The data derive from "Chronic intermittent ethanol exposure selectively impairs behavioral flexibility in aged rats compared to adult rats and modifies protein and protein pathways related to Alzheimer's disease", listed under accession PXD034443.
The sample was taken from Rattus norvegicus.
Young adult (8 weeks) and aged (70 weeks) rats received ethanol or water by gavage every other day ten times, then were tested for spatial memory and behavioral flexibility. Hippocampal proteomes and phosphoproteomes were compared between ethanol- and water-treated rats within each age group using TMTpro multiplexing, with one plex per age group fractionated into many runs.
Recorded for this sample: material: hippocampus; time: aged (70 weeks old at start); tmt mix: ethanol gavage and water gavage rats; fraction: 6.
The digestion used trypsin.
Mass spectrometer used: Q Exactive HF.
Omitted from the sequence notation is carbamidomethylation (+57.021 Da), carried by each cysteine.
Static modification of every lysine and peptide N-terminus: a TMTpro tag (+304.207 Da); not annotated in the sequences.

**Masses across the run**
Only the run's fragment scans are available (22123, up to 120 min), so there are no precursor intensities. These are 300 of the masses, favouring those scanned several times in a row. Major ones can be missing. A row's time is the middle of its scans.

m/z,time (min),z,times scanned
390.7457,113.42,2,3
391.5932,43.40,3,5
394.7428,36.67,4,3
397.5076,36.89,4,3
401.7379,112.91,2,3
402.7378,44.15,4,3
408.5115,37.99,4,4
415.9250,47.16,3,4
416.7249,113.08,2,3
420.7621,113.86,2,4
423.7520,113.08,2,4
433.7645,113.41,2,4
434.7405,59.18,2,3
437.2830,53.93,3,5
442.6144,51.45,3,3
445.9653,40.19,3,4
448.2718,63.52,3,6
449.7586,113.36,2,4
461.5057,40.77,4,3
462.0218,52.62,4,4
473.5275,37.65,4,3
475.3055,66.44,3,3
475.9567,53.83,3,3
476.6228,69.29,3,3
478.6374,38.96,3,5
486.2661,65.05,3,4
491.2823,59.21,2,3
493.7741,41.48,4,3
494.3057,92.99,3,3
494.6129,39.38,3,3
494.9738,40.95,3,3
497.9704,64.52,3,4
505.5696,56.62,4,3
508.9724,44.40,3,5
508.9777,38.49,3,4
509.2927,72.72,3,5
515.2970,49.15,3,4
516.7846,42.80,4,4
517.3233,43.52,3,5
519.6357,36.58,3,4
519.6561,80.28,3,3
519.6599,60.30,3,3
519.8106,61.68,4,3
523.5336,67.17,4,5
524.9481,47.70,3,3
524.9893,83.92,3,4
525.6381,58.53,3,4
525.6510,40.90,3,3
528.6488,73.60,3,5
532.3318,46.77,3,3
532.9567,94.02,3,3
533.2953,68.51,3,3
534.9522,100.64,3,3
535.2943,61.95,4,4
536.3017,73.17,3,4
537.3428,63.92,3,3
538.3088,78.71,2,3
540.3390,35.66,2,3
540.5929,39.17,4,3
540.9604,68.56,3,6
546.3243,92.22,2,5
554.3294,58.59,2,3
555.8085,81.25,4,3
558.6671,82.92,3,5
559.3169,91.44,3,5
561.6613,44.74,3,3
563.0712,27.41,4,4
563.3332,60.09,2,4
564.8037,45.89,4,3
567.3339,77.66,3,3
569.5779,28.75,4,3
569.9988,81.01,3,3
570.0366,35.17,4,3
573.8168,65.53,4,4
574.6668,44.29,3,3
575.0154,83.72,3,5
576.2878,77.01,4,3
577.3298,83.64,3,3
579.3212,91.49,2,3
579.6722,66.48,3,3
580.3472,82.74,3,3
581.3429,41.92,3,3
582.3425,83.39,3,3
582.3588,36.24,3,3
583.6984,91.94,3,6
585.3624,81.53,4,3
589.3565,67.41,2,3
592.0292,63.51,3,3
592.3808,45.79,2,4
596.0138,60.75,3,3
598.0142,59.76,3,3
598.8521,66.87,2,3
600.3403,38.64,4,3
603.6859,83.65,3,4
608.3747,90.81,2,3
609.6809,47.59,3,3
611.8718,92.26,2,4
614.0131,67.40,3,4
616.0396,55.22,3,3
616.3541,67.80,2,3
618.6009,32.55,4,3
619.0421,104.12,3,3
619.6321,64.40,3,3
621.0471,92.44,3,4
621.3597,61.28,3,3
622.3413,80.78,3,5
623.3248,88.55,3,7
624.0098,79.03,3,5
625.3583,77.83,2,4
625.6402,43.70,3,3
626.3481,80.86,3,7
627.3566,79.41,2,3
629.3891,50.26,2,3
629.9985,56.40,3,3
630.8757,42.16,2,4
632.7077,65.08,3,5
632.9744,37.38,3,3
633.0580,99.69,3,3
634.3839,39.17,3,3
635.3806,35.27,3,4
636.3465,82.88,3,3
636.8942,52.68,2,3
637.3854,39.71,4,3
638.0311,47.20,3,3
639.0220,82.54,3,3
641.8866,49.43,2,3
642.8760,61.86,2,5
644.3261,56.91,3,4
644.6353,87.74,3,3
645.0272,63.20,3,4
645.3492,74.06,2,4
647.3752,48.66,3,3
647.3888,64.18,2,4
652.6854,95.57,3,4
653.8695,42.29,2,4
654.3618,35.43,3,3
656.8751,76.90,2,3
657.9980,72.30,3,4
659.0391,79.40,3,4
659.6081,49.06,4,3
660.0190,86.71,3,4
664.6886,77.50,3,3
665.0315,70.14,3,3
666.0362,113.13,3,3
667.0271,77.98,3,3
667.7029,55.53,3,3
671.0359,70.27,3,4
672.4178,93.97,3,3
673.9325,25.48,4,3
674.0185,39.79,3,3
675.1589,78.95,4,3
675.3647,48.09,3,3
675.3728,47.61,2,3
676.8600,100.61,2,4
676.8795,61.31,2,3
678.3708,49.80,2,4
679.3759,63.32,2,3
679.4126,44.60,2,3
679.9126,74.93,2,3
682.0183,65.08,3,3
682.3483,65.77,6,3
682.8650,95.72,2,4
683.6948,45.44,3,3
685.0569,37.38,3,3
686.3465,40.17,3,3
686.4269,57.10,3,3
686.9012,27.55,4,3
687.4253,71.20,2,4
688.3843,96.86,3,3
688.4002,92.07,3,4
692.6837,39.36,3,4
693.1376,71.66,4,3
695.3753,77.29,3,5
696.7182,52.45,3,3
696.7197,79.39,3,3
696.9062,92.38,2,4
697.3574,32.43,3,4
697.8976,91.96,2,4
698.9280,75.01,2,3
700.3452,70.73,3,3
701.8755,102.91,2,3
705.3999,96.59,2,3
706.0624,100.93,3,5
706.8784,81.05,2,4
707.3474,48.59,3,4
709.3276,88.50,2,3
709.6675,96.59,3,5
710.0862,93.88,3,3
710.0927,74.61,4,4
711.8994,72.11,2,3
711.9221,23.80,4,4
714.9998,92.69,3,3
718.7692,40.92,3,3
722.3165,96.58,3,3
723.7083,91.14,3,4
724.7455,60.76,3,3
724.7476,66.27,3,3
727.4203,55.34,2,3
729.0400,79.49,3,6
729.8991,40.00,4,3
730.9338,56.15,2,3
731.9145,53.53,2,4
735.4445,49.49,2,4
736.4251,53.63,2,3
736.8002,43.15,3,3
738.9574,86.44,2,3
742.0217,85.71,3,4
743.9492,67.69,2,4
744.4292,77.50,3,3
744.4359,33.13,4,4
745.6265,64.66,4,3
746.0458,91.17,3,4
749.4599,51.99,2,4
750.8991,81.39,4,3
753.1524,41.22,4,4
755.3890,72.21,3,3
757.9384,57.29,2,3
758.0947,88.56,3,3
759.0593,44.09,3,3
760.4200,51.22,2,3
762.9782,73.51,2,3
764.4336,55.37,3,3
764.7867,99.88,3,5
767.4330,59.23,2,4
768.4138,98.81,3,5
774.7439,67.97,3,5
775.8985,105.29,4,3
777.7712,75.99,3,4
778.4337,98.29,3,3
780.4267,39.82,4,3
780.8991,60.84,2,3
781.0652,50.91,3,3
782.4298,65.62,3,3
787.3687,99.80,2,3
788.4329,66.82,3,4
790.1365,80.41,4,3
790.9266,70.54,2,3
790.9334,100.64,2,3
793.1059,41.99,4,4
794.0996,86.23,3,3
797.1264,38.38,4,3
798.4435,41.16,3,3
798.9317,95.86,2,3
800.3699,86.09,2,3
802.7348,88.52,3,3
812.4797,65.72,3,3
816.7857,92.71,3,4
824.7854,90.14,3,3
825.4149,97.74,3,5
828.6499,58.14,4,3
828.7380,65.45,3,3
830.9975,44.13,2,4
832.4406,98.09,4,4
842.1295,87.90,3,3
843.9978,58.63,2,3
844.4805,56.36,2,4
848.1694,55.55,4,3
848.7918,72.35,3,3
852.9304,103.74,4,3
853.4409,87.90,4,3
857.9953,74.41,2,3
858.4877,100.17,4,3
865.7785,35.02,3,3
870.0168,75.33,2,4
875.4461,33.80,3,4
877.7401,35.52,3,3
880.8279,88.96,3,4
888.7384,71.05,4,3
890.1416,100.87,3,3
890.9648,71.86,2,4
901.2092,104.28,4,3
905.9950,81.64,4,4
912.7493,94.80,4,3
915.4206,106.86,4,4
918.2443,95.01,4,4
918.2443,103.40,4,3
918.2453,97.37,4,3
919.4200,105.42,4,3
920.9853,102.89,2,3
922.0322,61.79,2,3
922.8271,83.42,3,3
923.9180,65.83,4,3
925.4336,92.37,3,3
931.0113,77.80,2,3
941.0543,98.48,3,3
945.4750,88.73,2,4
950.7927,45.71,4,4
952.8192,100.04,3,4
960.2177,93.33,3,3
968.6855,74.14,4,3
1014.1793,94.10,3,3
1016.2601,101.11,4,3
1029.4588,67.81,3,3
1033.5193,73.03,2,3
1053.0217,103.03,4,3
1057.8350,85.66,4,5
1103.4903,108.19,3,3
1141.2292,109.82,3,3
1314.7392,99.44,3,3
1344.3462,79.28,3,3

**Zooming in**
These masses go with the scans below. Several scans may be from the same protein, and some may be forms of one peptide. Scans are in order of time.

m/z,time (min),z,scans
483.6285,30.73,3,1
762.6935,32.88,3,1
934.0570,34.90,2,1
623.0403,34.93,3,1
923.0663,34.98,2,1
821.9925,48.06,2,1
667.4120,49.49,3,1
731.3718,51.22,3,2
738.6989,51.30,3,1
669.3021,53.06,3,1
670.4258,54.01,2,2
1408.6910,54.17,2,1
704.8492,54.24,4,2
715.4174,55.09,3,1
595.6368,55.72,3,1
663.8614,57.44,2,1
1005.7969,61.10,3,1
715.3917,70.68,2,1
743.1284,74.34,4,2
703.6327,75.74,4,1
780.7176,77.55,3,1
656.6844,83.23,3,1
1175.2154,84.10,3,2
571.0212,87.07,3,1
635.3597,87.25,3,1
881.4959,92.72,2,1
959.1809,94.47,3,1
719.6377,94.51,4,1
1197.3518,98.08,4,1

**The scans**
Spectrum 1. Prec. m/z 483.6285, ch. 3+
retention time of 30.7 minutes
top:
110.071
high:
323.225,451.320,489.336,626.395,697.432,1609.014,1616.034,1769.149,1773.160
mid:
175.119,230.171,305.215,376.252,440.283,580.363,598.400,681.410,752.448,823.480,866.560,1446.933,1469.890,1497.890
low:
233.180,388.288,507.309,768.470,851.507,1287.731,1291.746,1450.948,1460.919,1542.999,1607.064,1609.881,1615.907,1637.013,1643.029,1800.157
Marked peaks: 451.320 y(1) +K | 580.363 y(2) +E | 681.410 y(3) +T | 752.448 y(4) +A | 823.480 y(5) +A | 376.252 b(1) +A | 489.336 b(2) +L | 626.395 b(3) +H | 697.432 b(4) +A | 768.470 b(5) +A | 851.507 b(6)-H2O | 598.400 a(3) | 110.071 H immonium | 305.215 whole tag
Putative IDs:
1. ALHAATEK: 0.99
From: CAP-Gly domain-containing linker protein 1 (Clip1, Q9JK25)

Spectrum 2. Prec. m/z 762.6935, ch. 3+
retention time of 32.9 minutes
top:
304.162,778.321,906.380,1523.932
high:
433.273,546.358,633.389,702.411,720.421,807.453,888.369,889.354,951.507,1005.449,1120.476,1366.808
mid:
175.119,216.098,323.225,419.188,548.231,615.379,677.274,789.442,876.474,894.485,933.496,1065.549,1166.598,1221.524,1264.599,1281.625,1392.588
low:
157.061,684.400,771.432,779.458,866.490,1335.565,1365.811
Marked peaks: 175.119 y(1) +R | 304.162 y(2) +E | 419.188 y(3) +D | 548.231 y(4) +E | 677.274 y(5) +E | 778.321 y(6) +T | 906.380 y(7) +Q | 1005.449 y(8) +V | 1120.476 y(9) +D | 1221.524 y(10) +T | 1335.565 y(11) +N | 1392.588 y(12) +G | 433.273 b(1) +Q | 546.358 b(2) +L | 633.389 b(3) +S | 720.421 b(4) +S | 807.453 b(5) +S | 894.485 b(6) +S | 951.507 b(7) +G | 1065.549 b(8) +N | 1166.598 b(9) +T | 1281.625 b(10) +D | 888.369 y(7)-H2O | 889.354 y(7)-NH3 | 615.379 b(3)-H2O | 702.411 b(4)-H2O | 789.442 b(5)-H2O | 876.474 b(6)-H2O | 933.496 b(7)-H2O | 1264.599 b(10)-NH3 | 779.458 a(5) | 866.490 a(6) | 216.098 internal NT
Putative IDs:
1. QLSSSSGNTDVQTEEDER: 0.99
From: CAP-Gly domain-containing linker protein 1 (Clip1, Q9JK25)

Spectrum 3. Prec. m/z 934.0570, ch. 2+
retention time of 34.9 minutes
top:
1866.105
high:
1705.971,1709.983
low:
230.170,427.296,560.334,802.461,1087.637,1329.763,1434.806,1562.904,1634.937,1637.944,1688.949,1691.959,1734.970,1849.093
Marked peaks: 802.461 y(4) | 1329.763 b(6)
Putative IDs:
1. KQAEIESK and a sodium ion in place of a proton (+21.982 Da), position not fixed by the fragments: 0.40
From: Paralemmin-1 (Palm, Q920Q0), if the peptide is right

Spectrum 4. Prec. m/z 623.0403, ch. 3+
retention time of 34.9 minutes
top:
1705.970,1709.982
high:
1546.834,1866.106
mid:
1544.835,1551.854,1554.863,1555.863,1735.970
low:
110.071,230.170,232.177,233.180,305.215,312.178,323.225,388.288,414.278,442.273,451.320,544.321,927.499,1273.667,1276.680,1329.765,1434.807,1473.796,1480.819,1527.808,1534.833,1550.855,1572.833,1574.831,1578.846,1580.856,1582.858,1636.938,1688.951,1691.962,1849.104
Marked peaks: 451.320 y(1) +K | 544.321 b(4)^2+ | 1329.765 b(6) +IE | 305.215 whole tag
Putative IDs:
1. KQAEIESK, carrying a sodium ion in place of a proton (+21.982 Da) at an undetermined site: 0.40
From: Paralemmin-1 (Palm, Q920Q0), if the peptide is right

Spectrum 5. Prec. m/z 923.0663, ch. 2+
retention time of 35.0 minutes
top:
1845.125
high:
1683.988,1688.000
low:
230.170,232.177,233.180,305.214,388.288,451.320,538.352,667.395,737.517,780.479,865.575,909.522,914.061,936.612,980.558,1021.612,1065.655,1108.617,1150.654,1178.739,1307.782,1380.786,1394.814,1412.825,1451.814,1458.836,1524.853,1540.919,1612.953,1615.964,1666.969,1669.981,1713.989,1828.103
Marked peaks: 451.320 y(1) +K | 538.352 y(2) +S | 667.395 y(3) +E | 780.479 y(4) +I | 909.522 y(5) +E | 980.558 y(6) +A | 1108.617 y(7) +Q | 737.517 b(1) +K | 865.575 b(2) +Q | 936.612 b(3) +A | 1065.655 b(4) +E | 1178.739 b(5) +I | 1307.782 b(6) +E | 1394.814 b(7) +S | 914.061 p-H2O^2+ | 1845.125 p | 305.214 whole tag
Putative IDs:
1. KQAEIESK: 0.99
From: Paralemmin-1 (Palm, Q920Q0)

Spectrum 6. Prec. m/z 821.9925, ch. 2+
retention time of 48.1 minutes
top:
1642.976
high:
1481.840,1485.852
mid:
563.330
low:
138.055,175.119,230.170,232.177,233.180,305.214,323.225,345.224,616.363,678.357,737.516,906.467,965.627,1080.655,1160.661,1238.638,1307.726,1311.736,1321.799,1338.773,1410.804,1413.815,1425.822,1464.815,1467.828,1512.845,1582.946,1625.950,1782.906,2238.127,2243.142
Marked peaks: 175.119 y(1) +R | 563.330 y(4) +LQF | 678.357 y(5) +D | 906.467 y(7) +VE | 737.516 b(1) +K | 965.627 b(3) +VE | 1080.655 b(4) +D | 1321.799 b(6) +LQ | 1642.976 p | 305.214 whole tag
Putative IDs:
1. KVEDLQFR: 0.90
From: CAP-Gly domain-containing linker protein 1 (Clip1, Q9JK25) (or a close relative)

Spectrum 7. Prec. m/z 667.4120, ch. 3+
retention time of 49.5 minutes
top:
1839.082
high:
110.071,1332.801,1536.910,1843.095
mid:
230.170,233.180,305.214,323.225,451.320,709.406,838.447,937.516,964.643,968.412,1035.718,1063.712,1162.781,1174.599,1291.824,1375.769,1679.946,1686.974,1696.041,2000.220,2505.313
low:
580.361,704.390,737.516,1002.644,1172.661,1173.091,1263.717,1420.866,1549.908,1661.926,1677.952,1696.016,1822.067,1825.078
Marked peaks: 451.320 y(1) +K | 580.361 y(2) +E | 709.406 y(3) +E | 937.516 y(5) +DL | 1263.717 y(8) +QVV | 737.516 b(1) +K | 964.643 b(3) +QV | 1063.712 b(4) +V | 1291.824 b(6) +DL | 1420.866 b(7) +E | 1549.908 b(8) +E | 1035.718 a(4) | 2000.220 p | 305.214 whole tag
Putative IDs:
1. KQVVDLEEK: 0.99
From: F-box protein 27 (AABR07002848.1, A0ABK0LC94)

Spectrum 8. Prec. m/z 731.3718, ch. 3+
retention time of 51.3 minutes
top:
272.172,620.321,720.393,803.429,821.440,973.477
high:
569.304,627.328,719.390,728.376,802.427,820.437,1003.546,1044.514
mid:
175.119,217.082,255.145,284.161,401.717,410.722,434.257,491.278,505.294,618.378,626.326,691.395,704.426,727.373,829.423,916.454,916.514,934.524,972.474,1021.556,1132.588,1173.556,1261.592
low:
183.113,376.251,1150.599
Marked peaks: 175.119 y(1) +R | 272.172 y(2) +P | 569.304 y(5) +PAE | 626.326 y(6) +G | 727.373 y(7) +T | 972.474 y(10) +GST | 376.251 b(1) +A | 491.278 b(2) +D | 620.321 b(3) +E | 719.390 b(4) +V | 820.437 b(5) +T | 255.145 y(2)-NH3 | 802.427 b(5)-H2O | 691.395 a(4)
Putative IDs:
1. ADEVTLSEAGSTTGPAEPR: 0.99
From: Paralemmin-1 (Palm, Q920Q0)

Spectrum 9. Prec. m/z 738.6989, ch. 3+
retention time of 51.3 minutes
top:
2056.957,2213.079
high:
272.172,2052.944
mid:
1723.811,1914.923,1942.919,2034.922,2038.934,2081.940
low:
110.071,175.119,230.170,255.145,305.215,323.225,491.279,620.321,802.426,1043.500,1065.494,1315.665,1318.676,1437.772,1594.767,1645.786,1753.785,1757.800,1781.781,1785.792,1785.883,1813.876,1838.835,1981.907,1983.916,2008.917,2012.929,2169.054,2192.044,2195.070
Marked peaks: 175.119 y(1) +R | 272.172 y(2) +P | 1594.767 y(16) | 1723.811 y(17) +E | 1838.835 y(18) +D | 491.279 b(2) +AD | 620.321 b(3) +E | 1645.786 b(14) | 1813.876 b(16) +PA | 1942.919 b(17) +E | 255.145 y(2)-NH3 | 802.426 b(5)-H2O | 1785.883 a(16) | 1914.923 a(17) | 305.215 whole tag
Putative IDs:
1. ADEVTLSEAGSTTGPAEPR + a sodium ion in place of a proton (+21.982 Da) (site open): 0.40
From: Paralemmin-1 (Palm, Q920Q0), if the peptide is right

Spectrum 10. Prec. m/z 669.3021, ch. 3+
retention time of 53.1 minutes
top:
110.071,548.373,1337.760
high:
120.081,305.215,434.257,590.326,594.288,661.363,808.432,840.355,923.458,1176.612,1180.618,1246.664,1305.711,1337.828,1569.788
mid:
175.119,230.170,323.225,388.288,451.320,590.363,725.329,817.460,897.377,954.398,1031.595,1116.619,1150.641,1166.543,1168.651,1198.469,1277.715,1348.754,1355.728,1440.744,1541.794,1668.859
Marked peaks: 175.119 y(1) +R | 590.326 y(5) | 661.363 y(6) +A | 808.432 y(7) +F | 923.458 y(8) +D | 1166.543 y(11) +GGE | 434.257 b(1) +E | 594.288 b(2) +C | 725.329 b(3) +M | 840.355 b(4) +N(deam) | 897.377 b(5) +G | 954.398 b(6) +G | 1198.469 b(8) +ED | 120.081 F immonium | 305.215 whole tag
Putative IDs:
1. ECMN(deam)GGEDFASQVTR: 0.99
From: RCG46046 (Astn1, A6ID38)

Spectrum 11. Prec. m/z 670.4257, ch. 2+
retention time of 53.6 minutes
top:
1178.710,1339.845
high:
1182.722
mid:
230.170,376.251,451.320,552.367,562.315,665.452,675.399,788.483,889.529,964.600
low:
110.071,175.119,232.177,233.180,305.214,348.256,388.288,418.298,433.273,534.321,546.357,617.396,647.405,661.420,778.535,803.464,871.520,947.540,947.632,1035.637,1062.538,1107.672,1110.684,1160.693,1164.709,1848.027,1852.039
Marked peaks: 451.320 y(1) +K | 552.367 y(2) +T | 665.452 y(3) +L | 778.535 y(4) +I | 964.600 y(6) +GE | 376.251 b(1) +A | 433.273 b(2) +G | 562.315 b(3) +E | 675.399 b(4) +I | 788.483 b(5) +L | 889.529 b(6) +T | 871.520 b(6)-H2O | 348.256 a(1) | 534.321 a(3) | 647.405 a(4) | 661.420 p-H2O^2+ | 1339.845 p | 305.214 whole tag
Putative IDs:
1. AGEILTK: 0.99
From: ATP-dependent translocase ABCB1 (Abcb1, P43245)

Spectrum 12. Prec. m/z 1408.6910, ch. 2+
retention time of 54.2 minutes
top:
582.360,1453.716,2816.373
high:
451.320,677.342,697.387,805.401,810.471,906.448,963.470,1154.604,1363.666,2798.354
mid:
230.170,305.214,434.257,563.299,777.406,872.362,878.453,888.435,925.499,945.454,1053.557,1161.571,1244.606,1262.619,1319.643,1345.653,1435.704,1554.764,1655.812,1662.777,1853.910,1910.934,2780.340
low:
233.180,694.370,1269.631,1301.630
Marked peaks: 451.320 y(1) +K | 582.360 y(2) +M | 697.387 y(3) +D | 810.471 y(4) +L | 925.499 y(5) +D | 1053.557 y(6) +Q | 1154.604 y(7) +T | 1269.631 y(8) +D | 1453.716 y(10) +PS | 1554.764 y(11) +T | 1655.812 y(12) +T | 1853.910 y(14) +PT | 1910.934 y(15) +G | 434.257 b(1) +E | 563.299 b(2) +E | 677.342 b(3) +N | 805.401 b(4) +Q | 906.448 b(5) +T | 963.470 b(6) +G | 1161.571 b(8) +PT | 1262.619 b(9) +T | 1363.666 b(10) +T | 1662.777 b(13) +PSD | 1435.704 y(10)-H2O | 888.435 b(5)-H2O | 945.454 b(6)-H2O | 1244.606 b(9)-H2O | 1345.653 b(10)-H2O | 777.406 a(4) | 878.453 a(5) | 2816.373 p | 305.214 whole tag
Putative IDs:
1. EENQTGPTTTPSDTQDLDMK: 0.99
From: Paralemmin-1 (Palm, Q920Q0)

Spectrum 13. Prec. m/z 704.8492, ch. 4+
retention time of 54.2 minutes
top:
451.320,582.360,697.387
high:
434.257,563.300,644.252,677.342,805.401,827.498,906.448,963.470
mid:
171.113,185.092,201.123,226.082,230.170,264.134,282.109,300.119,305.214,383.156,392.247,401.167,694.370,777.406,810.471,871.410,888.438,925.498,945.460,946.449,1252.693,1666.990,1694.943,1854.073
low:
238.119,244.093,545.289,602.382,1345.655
The same neutral mass as scan 12, at another charge and at about the same time. The peaks in common include scan 12's b(4), b(5), b(6), y(1), y(2), y(3), y(4) and y(5).
Marked peaks: 451.320 y(1) +K | 582.360 y(2) +M | 697.387 y(3) +D | 810.471 y(4) +L | 925.498 y(5) +D | 434.257 b(1) +E | 563.300 b(2) +E | 677.342 b(3) +N | 805.401 b(4) +Q | 906.448 b(5) +T | 963.470 b(6) +G | 545.289 b(2)-H2O | 888.438 b(5)-H2O | 945.460 b(6)-H2O | 946.449 b(6)-NH3 | 1345.655 b(10)-H2O | 777.406 a(4) | 185.092 internal PS | 226.082 internal EN-H2O | 244.093 internal EN | 282.109 internal PSD-H2O | 300.119 internal PSD | 401.167 internal TPSD | 644.252 internal PSDTQD | 305.214 whole tag
Putative IDs:
1. EENQTGPTTTPSDTQDLDMK: 0.99
From: Paralemmin-1 (Palm, Q920Q0)

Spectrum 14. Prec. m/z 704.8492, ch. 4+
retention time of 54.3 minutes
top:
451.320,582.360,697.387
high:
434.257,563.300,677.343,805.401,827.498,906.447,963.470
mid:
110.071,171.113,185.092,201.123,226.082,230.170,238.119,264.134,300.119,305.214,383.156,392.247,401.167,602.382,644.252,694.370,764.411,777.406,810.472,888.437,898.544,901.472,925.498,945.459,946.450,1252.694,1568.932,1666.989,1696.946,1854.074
The same precursor as scan 13 and at about the same time. Shared peaks include scan 13's b(4), b(5), b(6), y(1), y(2), y(3), y(4) and y(5).
Marked peaks: 451.320 y(1) +K | 582.360 y(2) +M | 697.387 y(3) +D | 810.472 y(4) +L | 925.498 y(5) +D | 434.257 b(1) +E | 563.300 b(2) +E | 677.343 b(3) +N | 805.401 b(4) +Q | 906.447 b(5) +T | 963.470 b(6) +G | 888.437 b(5)-H2O | 945.459 b(6)-H2O | 946.450 b(6)-NH3 | 777.406 a(4) | 185.092 internal PS | 300.119 internal PSD | 401.167 internal TPSD | 644.252 internal PSDTQD | 305.214 whole tag
Putative IDs:
1. EENQTGPTTTPSDTQDLDMK: 0.99
From: Paralemmin-1 (Palm, Q920Q0)

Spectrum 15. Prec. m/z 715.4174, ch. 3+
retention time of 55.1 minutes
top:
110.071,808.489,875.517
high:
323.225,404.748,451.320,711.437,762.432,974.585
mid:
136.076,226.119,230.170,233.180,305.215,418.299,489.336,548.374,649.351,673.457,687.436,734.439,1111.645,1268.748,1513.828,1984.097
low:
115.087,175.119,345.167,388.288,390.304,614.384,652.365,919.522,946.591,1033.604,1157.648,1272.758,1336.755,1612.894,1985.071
Marked peaks: 451.320 y(1) +K | 614.384 y(2) +Y | 711.437 y(3) +P | 808.489 y(4) +P | 404.748 y(4)^2+ | 1033.604 y(6) +PQ | 649.351 b(4) | 762.432 b(5) +I | 875.517 b(6) +L | 974.585 b(7) +V | 1111.645 b(8) +H | 1336.755 b(10) +PQ | 919.522 y(5)-NH3 | 1513.828 b(12)-NH3 | 734.439 a(5) | 946.591 a(7) | 226.119 internal PQ | 110.071 H immonium | 136.076 Y immonium | 305.215 whole tag
Putative IDs:
1. TEGGILVHPQPPYK: 0.99
From: DDB1 and CUL4 associated factor 1 (Dcaf1, A0ABK0LL35)

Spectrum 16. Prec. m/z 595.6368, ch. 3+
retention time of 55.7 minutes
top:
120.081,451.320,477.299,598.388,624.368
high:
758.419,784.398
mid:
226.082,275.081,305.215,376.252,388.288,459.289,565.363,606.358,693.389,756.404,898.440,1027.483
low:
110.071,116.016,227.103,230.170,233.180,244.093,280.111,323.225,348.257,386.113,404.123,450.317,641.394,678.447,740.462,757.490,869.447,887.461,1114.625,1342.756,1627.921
Marked peaks: 451.320 y(1) +K | 598.388 y(2) +F | 758.419 y(3) +C | 887.461 y(4) +E | 376.252 b(1) +A | 477.299 b(2) +T | 624.368 b(3) +F | 784.398 b(4) +C | 898.440 b(5) +N | 1027.483 b(6) +E | 869.447 y(4)-H2O | 459.289 b(2)-H2O | 606.358 b(3)-H2O | 348.257 a(1) | 756.404 a(4) | 226.082 internal NE-H2O | 244.093 internal NE | 275.081 internal CN | 386.113 internal CNE-H2O | 404.123 internal CNE | 120.081 F immonium | 305.215 whole tag
Putative IDs:
1. ATFCNECFK: 0.99
From: Tripartite motif-containing protein 46 (Trim46, A0A0G2JXN2)

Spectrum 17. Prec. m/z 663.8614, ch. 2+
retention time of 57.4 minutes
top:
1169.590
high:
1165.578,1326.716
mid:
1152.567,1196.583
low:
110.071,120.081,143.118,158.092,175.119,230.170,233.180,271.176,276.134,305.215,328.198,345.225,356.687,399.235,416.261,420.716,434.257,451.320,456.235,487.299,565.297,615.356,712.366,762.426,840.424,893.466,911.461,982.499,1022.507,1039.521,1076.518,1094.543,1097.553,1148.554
Marked peaks: 175.119 y(1) +R | 345.225 y(3) +GI | 416.261 y(4) +A | 487.299 y(5) +A | 615.356 y(6) +Q | 762.426 y(7) +F | 893.466 y(8) +M | 434.257 b(1) +E | 565.297 b(2) +M | 712.366 b(3) +F | 840.424 b(4) +Q | 911.461 b(5) +A | 982.499 b(6) +A | 1039.521 b(7) +G | 158.092 y(1)-NH3 | 271.176 y(2)-NH3 | 328.198 y(3)-NH3 | 399.235 y(4)-NH3 | 1326.716 p | 120.081 F immonium | 305.215 whole tag
Putative IDs:
1. EMFQAAGIR: 0.99
From: CCA tRNA nucleotidyltransferase 1, mitochondrial (Trnt1, Q4VBH2)

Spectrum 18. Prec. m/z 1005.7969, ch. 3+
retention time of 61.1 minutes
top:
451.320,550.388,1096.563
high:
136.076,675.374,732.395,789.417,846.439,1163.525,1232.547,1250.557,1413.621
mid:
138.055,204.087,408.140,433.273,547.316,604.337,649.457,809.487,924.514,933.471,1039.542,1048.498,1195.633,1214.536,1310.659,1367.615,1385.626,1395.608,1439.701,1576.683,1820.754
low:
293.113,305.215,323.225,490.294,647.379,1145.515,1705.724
Marked peaks: 451.320 y(1) +K | 550.388 y(2) +V | 649.457 y(3) +V | 809.487 y(4) +C | 924.514 y(5) +D | 1039.542 y(6) +D | 1096.563 y(7) +G | 1195.633 y(8) +V | 1310.659 y(9) +D | 1439.701 y(10) +E | 433.273 b(2) +GA | 490.294 b(3) +G | 547.316 b(4) +G | 604.337 b(5) +G | 675.374 b(6) +A | 732.395 b(7) +G | 789.417 b(8) +G | 846.439 b(9) +G | 933.471 b(10) +S | 1048.498 b(11) +D | 1163.525 b(12) +D | 1250.557 b(13) +S | 1413.621 b(14) +Y | 1576.683 b(15) +Y | 1705.724 b(16) +E | 1820.754 b(17) +D | 1145.515 b(12)-H2O | 1232.547 b(13)-H2O | 1395.608 b(14)-H2O | 647.379 a(6) | 1385.626 a(14) | 293.113 internal YE | 408.140 internal YED | 136.076 Y immonium | 305.215 whole tag
Putative IDs:
1. GAGGGAGGGSDDSYYEDVGDDCVVK: 0.99
From: HAUS augmin-like complex, subunit 7 (Haus7, A0A0G2JYQ1)

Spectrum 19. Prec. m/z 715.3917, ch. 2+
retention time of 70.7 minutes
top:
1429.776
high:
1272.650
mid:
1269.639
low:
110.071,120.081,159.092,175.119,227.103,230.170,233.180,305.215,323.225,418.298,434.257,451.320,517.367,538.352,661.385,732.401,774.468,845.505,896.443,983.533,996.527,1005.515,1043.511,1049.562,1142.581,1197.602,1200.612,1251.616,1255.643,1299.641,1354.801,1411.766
Marked peaks: 175.119 y(1) +R | 996.527 y(9) | 434.257 b(1) +E | 896.443 b(6) | 1043.511 b(7) +F | 1142.581 b(8) +V | 1429.776 p | 120.081 F immonium | 305.215 whole tag
Putative IDs:
1. EGNSFGFVLR: 0.90
From: Glutamate receptor-interacting protein 2 (Grip2, Q9WTW1)

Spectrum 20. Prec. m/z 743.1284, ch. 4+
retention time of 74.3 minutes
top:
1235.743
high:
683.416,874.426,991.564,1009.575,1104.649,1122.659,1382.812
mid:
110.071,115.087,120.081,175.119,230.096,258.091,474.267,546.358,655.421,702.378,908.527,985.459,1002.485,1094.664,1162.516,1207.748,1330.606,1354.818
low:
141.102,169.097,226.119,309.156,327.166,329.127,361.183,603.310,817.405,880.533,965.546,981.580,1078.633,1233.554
Marked peaks: 175.119 y(1) +R | 361.183 y(3) +GE | 474.267 y(4) +L | 603.310 y(5) +E | 702.378 y(6) +V | 817.405 y(7) +D | 874.426 y(8) +G | 1002.485 y(9) +Q | 1162.516 y(10) +C | 1233.554 y(11) +A | 1330.606 y(12) +P | 546.358 b(3) +GAL | 683.416 b(4) +H | 908.527 b(6) +PQ | 1009.575 b(7) +T | 1122.659 b(8) +I | 1235.743 b(9) +L | 1382.812 b(10) +F | 985.459 y(9)-NH3 | 991.564 b(7)-H2O | 1104.649 b(8)-H2O | 655.421 a(4) | 880.533 a(6) | 981.580 a(7) | 1094.664 a(8) | 1207.748 a(9) | 1354.818 a(10) | 141.102 internal PA-CO | 169.097 internal PA | 226.119 internal PQ | 230.096 internal PC-CO | 258.091 internal PC | 309.156 internal PQT-H2O | 327.166 internal PQT | 329.127 internal CPA | 110.071 H immonium | 120.081 F immonium
Putative IDs:
1. GALHPQTILFPCPACQGDVELGER: 0.99
From: Tripartite motif-containing protein 46 (Trim46, A0A0G2JXN2)

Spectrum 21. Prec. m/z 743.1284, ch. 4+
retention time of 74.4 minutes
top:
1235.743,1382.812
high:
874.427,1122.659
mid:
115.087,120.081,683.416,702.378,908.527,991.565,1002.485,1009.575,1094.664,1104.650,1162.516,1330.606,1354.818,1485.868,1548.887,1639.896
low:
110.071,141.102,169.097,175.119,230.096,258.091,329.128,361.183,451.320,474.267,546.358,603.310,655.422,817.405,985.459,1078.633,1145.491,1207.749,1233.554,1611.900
The same precursor as scan 20 and at about the same time. Recurring here: that scan's y(5), y(6), y(7), y(8), y(9), y(10), y(11) and y(12).
Marked peaks: 175.119 y(1) +R | 361.183 y(3) +GE | 474.267 y(4) +L | 603.310 y(5) +E | 702.378 y(6) +V | 817.405 y(7) +D | 874.427 y(8) +G | 1002.485 y(9) +Q | 1162.516 y(10) +C | 1233.554 y(11) +A | 1330.606 y(12) +P | 546.358 b(3) +GAL | 683.416 b(4) +H | 908.527 b(6) +PQ | 1009.575 b(7) +T | 1122.659 b(8) +I | 1235.743 b(9) +L | 1382.812 b(10) +F | 1639.896 b(12) +PC | 985.459 y(9)-NH3 | 1145.491 y(10)-NH3 | 991.565 b(7)-H2O | 1104.650 b(8)-H2O | 655.422 a(4) | 1094.664 a(8) | 1207.749 a(9) | 1354.818 a(10) | 1611.900 a(12) | 141.102 internal PA-CO | 169.097 internal PA | 230.096 internal PC-CO | 258.091 internal PC | 329.128 internal CPA | 110.071 H immonium | 120.081 F immonium
Putative IDs:
1. GALHPQTILFPCPACQGDVELGER: 0.99
From: Tripartite motif-containing protein 46 (Trim46, A0A0G2JXN2)

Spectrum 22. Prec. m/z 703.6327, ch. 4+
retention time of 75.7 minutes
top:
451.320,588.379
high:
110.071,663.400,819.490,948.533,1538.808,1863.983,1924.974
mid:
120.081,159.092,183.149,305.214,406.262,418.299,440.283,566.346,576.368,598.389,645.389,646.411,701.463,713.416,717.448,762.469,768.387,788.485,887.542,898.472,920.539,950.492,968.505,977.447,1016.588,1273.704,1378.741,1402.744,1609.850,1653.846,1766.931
Marked peaks: 451.320 y(1) +K | 588.379 y(2) +H | 701.463 y(3) +L | 887.542 y(4) +W | 1016.588 y(5) +E | 1273.704 y(7) +AW | 1402.744 y(8) +E | 1653.846 y(10) +NH | 1766.931 y(11) +I | 1863.983 y(12) +P | 406.262 b(1) +T | 576.368 b(3) +LG | 663.400 b(4) +S | 762.469 b(5) +V | 819.490 b(6) +G | 948.533 b(7) +E | 1538.808 b(12) | 1609.850 b(13) +A | 898.472 b(14)^2+ +W | 1924.974 b(15) +E | 645.389 b(4)-H2O | 920.539 a(7) | 110.071 H immonium | 159.092 W immonium | 305.214 whole tag
Putative IDs:
1. TLGSVGEPINHEAWEWLHK: 0.99
From: Acetyl-coenzyme A synthetase (Acss1, D3ZZN3)

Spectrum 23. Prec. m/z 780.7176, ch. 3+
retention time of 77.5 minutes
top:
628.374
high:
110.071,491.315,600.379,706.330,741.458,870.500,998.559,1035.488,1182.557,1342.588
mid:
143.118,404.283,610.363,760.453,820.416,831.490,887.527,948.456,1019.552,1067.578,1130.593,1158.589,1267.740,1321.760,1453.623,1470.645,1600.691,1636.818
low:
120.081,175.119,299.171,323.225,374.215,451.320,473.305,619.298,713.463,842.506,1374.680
Marked peaks: 175.119 y(1) +R | 374.215 y(4) +AAG | 619.298 y(6) +NM | 706.330 y(7) +S | 948.456 y(9) +EL | 1035.488 y(10) +S | 1182.557 y(11) +F | 1342.588 y(12) +C | 1470.645 y(13) +Q | 404.283 b(1) +V | 491.315 b(2) +S | 628.374 b(3) +H | 741.458 b(4) +L | 870.500 b(5) +E | 998.559 b(6) +Q | 1158.589 b(7) +C | 1453.623 y(13)-NH3 | 473.305 b(2)-H2O | 610.363 b(3)-H2O | 1374.680 b(9)-H2O | 600.379 a(3) | 713.463 a(4) | 842.506 a(5) | 1130.593 a(7) | 110.071 H immonium | 120.081 F immonium
Putative IDs:
1. VSHLEQCFSELSNMAAGR: 0.99
From: Spectrin beta chain (LOC314251, A6HCB4)

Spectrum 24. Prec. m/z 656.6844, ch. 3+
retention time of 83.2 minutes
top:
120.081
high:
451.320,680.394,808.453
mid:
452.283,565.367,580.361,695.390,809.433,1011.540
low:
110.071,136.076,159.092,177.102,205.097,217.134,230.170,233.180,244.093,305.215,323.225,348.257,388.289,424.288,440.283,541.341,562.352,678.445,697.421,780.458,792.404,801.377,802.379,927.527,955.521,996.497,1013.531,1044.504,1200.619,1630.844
Marked peaks: 451.320 y(1) +K | 580.361 y(2) +E | 695.390 y(3) +D | 809.433 y(4) +N | 1013.531 y(6) +GF | 452.283 b(1) +F | 565.367 b(2) +I | 680.394 b(3) +D | 808.453 b(4) +Q | 955.521 b(5) +F | 562.352 y(2)-H2O | 792.404 y(4)-NH3 | 996.497 y(6)-NH3 | 424.288 a(1) | 780.458 a(4) | 927.527 a(5) | 177.102 internal FG-CO | 205.097 internal FG | 244.093 internal DQ | 120.081 F immonium | 305.215 whole tag
Putative IDs:
1. FIDQFGFNDEK: 0.99
From: Protein phosphatase 6, regulatory subunit 3 (Ppp6r3, A0ABK0LZ23)

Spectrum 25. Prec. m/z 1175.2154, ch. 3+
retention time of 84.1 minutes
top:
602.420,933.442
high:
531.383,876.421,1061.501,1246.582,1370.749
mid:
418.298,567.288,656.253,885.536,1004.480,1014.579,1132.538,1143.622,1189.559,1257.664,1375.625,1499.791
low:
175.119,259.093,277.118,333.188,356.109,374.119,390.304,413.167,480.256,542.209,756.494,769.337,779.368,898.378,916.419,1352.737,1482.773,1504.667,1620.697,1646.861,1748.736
Marked peaks: 175.119 y(1) +R | 333.188 y(3) +SA | 480.256 y(4) +F | 567.288 y(5) +S | 779.368 y(7) +PD | 876.421 y(8) +P | 933.442 y(9) +G | 1004.480 y(10) +A | 1061.501 y(11) +G | 1132.538 y(12) +A | 1189.559 y(13) +G | 1246.582 y(14) +G | 1375.625 y(15) +E | 1504.667 y(16) +E | 1748.736 y(18) +ED | 418.298 b(1) +I | 531.383 b(2) +L | 602.420 b(3) +A | 756.494 b(5) +PG | 885.536 b(6) +E | 1014.579 b(7) +E | 1143.622 b(8) +E | 1257.664 b(9) +N | 1370.749 b(10) +L | 1499.791 b(11) +E | 1646.861 b(12) +F | 916.419 y(9)-NH3 | 1352.737 b(10)-H2O | 1482.773 b(11)-NH3 | 390.304 a(1) | 259.093 internal EE | 277.118 internal EF | 356.109 internal EED-H2O | 374.119 internal EED | 413.167 internal PGEE | 542.209 internal PGEEE | 656.253 internal PGEEEN
Putative IDs:
1. ILAPGEEENLEFEEDEEGGAGAGPPDSFSAR: 0.99
From: Axin interactor, dorsalization-associated protein (Aida, B1WBV1)

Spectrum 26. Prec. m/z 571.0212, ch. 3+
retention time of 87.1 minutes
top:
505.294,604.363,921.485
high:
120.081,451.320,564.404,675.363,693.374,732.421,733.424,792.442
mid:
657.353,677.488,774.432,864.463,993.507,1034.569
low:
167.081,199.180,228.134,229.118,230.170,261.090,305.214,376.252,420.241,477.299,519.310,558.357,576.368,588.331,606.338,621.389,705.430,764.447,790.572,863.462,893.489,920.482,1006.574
Marked peaks: 451.320 y(1) +K | 564.404 y(2) +L | 677.488 y(3) +L | 790.572 y(4) +L | 420.241 b(1) +D | 519.310 b(2) +V | 606.338 b(3) +S | 693.374 b(4) +S | 792.442 b(5) +V | 921.485 b(6) +E | 1034.569 b(7) +L | 588.331 b(3)-H2O | 675.363 b(4)-H2O | 774.432 b(5)-H2O | 764.447 a(5) | 893.489 a(6) | 1006.574 a(7) | 229.118 internal VE | 305.214 whole tag
Putative IDs:
1. DVSSVELLLK: 0.99
From: Spectrin beta chain (LOC314251, A6HCB4)

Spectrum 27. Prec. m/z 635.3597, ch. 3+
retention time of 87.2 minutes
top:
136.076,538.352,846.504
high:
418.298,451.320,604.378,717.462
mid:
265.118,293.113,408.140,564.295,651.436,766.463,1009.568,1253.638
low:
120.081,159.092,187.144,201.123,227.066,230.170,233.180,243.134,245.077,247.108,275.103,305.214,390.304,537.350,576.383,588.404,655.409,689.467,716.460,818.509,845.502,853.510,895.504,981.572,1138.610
Marked peaks: 451.320 y(1) +K | 538.352 y(2) +S | 651.436 y(3) +I | 766.463 y(4) +D | 895.504 y(5) +E | 418.298 b(1) +L | 604.378 b(2) +W | 717.462 b(3) +L | 846.504 b(4) +E | 1009.568 b(5) +Y | 1138.610 b(6) +E | 1253.638 b(7) +D | 390.304 a(1) | 576.383 a(2) | 689.467 a(3) | 818.509 a(4) | 981.572 a(5) | 201.123 internal IS | 227.066 internal ED-H2O | 243.134 internal LE | 245.077 internal ED | 265.118 internal EY-CO | 275.103 internal EY-H2O | 293.113 internal EY | 408.140 internal YED | 136.076 Y immonium | 159.092 W immonium | 305.214 whole tag
Putative IDs:
1. LWLEYEDISK: 0.99
From: RCG46046 (Astn1, A6ID38)

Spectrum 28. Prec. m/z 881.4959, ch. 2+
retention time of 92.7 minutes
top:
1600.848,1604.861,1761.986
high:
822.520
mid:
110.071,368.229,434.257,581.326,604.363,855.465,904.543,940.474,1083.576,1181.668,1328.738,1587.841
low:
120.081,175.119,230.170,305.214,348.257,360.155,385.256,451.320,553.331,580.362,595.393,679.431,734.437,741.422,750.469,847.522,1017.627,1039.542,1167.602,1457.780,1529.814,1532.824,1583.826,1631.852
Marked peaks: 175.119 y(1) +R | 385.256 y(3) +PL | 595.393 y(5) +PI | 822.520 y(7) +VQ | 1181.668 y(10) +PFD | 1328.738 y(11) +F | 434.257 b(1) +E | 581.326 b(2) +F | 940.474 b(5) +PFD | 1039.542 b(6) +V | 1167.602 b(7) +Q | 368.229 y(3)-NH3 | 553.331 a(2) | 1761.986 p | 360.155 internal PFD | 120.081 F immonium | 305.214 whole tag
Putative IDs:
1. EFPFDVQPIPLR: 0.99
From: Axin interactor, dorsalization-associated protein (Aida, B1WBV1)

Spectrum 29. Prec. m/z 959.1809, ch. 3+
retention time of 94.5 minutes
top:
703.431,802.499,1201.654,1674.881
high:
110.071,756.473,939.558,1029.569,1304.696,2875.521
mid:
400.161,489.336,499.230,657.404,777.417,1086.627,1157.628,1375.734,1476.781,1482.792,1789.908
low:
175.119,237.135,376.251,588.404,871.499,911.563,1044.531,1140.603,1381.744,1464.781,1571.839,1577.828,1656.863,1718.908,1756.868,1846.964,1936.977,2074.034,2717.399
Marked peaks: 175.119 y(1) +R | 657.404 y(6) | 756.473 y(7) +V | 871.499 y(8) +D | 1029.569 y(10) +AS | 1157.628 y(11) +Q | 1304.696 y(12) +F | 1375.734 y(13) +A | 1476.781 y(14) +T | 1577.828 y(15) +T | 1674.881 y(16) +P | 1789.908 y(17) +D | 1936.977 y(18) +F | 2074.034 y(19) +H | 376.251 b(1) +A | 489.336 b(2) +I | 588.404 b(3) +V | 703.431 b(4) +D | 802.499 b(5) +V | 939.558 b(6) +H | 1086.627 b(7) +F | 1201.654 b(8) +D | 1571.839 b(12) | 1718.908 b(13) +F | 1846.964 b(14) +Q | 1140.603 y(11)-NH3 | 1656.863 y(16)-H2O | 1381.744 b(10)-H2O | 1482.792 b(11)-H2O | 777.417 b(12)-H2O^2+ | 911.563 a(6) | 2875.521 p | 237.135 internal VH | 400.161 internal HFD | 499.230 internal DVHF | 110.071 H immonium
Putative IDs:
1. AIVDVHFDPTTAFQASDVGQALLR: 0.99
From: Agrin (Agrn, A0ABK0LCI1)

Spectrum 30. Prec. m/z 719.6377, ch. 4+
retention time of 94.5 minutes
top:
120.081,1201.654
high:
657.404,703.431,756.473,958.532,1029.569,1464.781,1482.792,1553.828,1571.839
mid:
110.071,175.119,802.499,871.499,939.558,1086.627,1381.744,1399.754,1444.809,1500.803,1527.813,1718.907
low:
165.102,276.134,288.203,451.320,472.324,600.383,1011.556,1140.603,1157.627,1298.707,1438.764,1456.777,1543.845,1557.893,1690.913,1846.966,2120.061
The same neutral mass as scan 29, in a different charge state and at about the same time. The peaks in common include scan 29's b(13), b(14), y(1), y(6), y(7), y(8), y(10) and y(11).
Marked peaks: 175.119 y(1) +R | 288.203 y(2) +L | 472.324 y(4) +AL | 600.383 y(5) +Q | 657.404 y(6) +G | 756.473 y(7) +V | 871.499 y(8) +D | 958.532 y(9) +S | 1029.569 y(10) +A | 1157.627 y(11) +Q | 703.431 b(4) | 802.499 b(5) +V | 939.558 b(6) +H | 1086.627 b(7) +F | 1201.654 b(8) +D | 1298.707 b(9) +P | 1399.754 b(10) +T | 1500.803 b(11) +T | 1571.839 b(12) +A | 1718.907 b(13) +F | 1846.966 b(14) +Q | 2120.061 b(17) +ASD | 1011.556 y(10)-H2O | 1140.603 y(11)-NH3 | 1381.744 b(10)-H2O | 1482.792 b(11)-H2O | 1553.828 b(12)-H2O | 1543.845 a(12) | 1690.913 a(13) | 276.134 internal FQ | 110.071 H immonium | 120.081 F immonium
Putative IDs:
1. AIVDVHFDPTTAFQASDVGQALLR: 0.99
From: Agrin (Agrn, A0ABK0LCI1)

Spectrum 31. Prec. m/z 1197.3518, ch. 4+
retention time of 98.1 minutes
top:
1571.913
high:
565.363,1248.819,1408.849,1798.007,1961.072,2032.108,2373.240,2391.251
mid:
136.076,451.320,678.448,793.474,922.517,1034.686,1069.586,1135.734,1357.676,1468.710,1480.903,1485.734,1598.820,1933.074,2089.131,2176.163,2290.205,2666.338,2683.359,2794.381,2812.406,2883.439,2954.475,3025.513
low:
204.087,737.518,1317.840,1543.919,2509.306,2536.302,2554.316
Marked peaks: 451.320 y(1) +K | 565.363 y(2) +N | 678.448 y(3) +L | 793.474 y(4) +D | 922.517 y(5) +E | 1069.586 y(6) +F | 1357.676 y(8) +CQ | 1485.734 y(9) +Q | 1598.820 y(10) +I | 737.518 b(1) +K | 1034.686 b(4) +SPL | 1135.734 b(5) +T | 1248.819 b(6) +I | 1408.849 b(7) +C | 1571.913 b(8) +Y | 1798.007 b(10) +PE | 1961.072 b(11) +Y | 2032.108 b(12) +A | 2089.131 b(13) +G | 2176.163 b(14) +S | 2290.205 b(15) +N | 2391.251 b(16) +T | 2554.316 b(17) +Y | 2683.359 b(18) +E | 2812.406 b(19) +E | 2883.439 b(20) +A | 2954.475 b(21) +A | 3025.513 b(22) +A | 1468.710 y(9)-NH3 | 2373.240 b(16)-H2O | 2536.302 b(17)-H2O | 2666.338 b(18)-NH3 | 2794.381 b(19)-H2O | 1543.919 a(8) | 1933.074 a(11) | 136.076 Y immonium
Putative IDs:
1. KSPLTICYPEYAGSNTYEEAAAYIQCQFEDLNK: 0.99
From: Guanine nucleotide-binding protein G(i) subunit alpha-1 (Gnai1, P10824)

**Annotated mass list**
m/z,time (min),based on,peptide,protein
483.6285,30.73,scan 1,ALHAATEK,Clip1
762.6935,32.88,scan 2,QLSSSSGNTDVQTEEDER,Clip1
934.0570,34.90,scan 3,KQAEIESK + a sodium ion in place of a proton (+21.982 Da) (site open) (only a guess),"Palm, if the peptide is right"
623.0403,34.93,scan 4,"KQAEIESK and a sodium ion in place of a proton (+21.982 Da), position not fixed by the fragments (only a guess)","Palm, if the peptide is right"
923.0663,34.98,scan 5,KQAEIESK,Palm
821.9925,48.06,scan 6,KVEDLQFR,Clip1 (or a close relative)
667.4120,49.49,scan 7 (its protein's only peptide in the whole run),KQVVDLEEK,F-box protein 27 (A0ABK0LC94) (rests on one peptide)
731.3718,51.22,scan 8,ADEVTLSEAGSTTGPAEPR,Palm
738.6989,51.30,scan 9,ADEVTLSEAGSTTGPAEPR + a sodium ion in place of a proton (+21.982 Da) (site open) (only a guess),"Palm, if the peptide is right"
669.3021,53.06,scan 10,ECMN(deam)GGEDFASQVTR,Astn1
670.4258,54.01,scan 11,AGEILTK,Abcb1
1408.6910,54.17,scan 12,EENQTGPTTTPSDTQDLDMK,Palm
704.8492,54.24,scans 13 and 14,EENQTGPTTTPSDTQDLDMK,Palm
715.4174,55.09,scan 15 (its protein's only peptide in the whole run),TEGGILVHPQPPYK,Dcaf1 (rests on one peptide)
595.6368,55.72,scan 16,ATFCNECFK,Trim46
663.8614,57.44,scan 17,EMFQAAGIR,Trnt1
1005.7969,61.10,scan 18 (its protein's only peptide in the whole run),GAGGGAGGGSDDSYYEDVGDDCVVK,Haus7 (rests on one peptide)
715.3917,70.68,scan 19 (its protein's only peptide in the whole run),EGNSFGFVLR,Grip2 (rests on one peptide)
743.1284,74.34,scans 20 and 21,GALHPQTILFPCPACQGDVELGER,Trim46
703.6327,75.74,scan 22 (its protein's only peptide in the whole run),TLGSVGEPINHEAWEWLHK,Acss1 (rests on one peptide)
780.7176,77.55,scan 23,VSHLEQCFSELSNMAAGR,Spectrin beta chain (A6HCB4)
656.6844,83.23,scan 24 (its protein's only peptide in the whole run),FIDQFGFNDEK,Ppp6r3 (rests on one peptide)
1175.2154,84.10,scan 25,ILAPGEEENLEFEEDEEGGAGAGPPDSFSAR,Aida
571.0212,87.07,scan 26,DVSSVELLLK,Spectrin beta chain (A6HCB4)
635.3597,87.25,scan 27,LWLEYEDISK,Astn1
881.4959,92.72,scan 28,EFPFDVQPIPLR,Aida
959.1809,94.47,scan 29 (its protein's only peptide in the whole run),AIVDVHFDPTTAFQASDVGQALLR,Agrn (rests on one peptide)
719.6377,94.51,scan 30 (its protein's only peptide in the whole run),AIVDVHFDPTTAFQASDVGQALLR,Agrn (rests on one peptide)
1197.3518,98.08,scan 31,KSPLTICYPEYAGSNTYEEAAAYIQCQFEDLNK,Gnai1

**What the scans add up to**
- Scans 1, 2 and 6: 3 peptides of CAP-Gly domain-containing linker protein 1 (Clip1, Q9JK25). These scans cover residues 436-443, 578-585 and 1180-1197 of its 1320 residues. 1 of the peptides could also come from a close relative.
- Scans 5, 8, 12, 13 and 14: 3 peptides of Paralemmin-1 (Palm, Q920Q0). These scans cover residues 24-31, 238-256 and 354-373 of its 383 residues. Scans 3, 4 and 9 may belong here too.
- Scans 10 and 27: 2 peptides of RCG46046 (Astn1, A6ID38). These scans cover residues 256-270 and 889-898 of its 1302 residues.
- Scans 16, 20 and 21: 2 peptides of Tripartite motif-containing protein 46 (Trim46, A0A0G2JXN2). These scans cover residues 119-142 and 191-199 of its 759 residues.
- Scans 23 and 26: 2 peptides of Spectrin beta chain (LOC314251, A6HCB4). These scans cover residues 612-629 and 1944-1953 of its 2347 residues.
- Scans 25 and 28: 2 peptides of Axin interactor, dorsalization-associated protein (Aida, B1WBV1). These scans cover residues 107-118 and 120-150 of its 305 residues.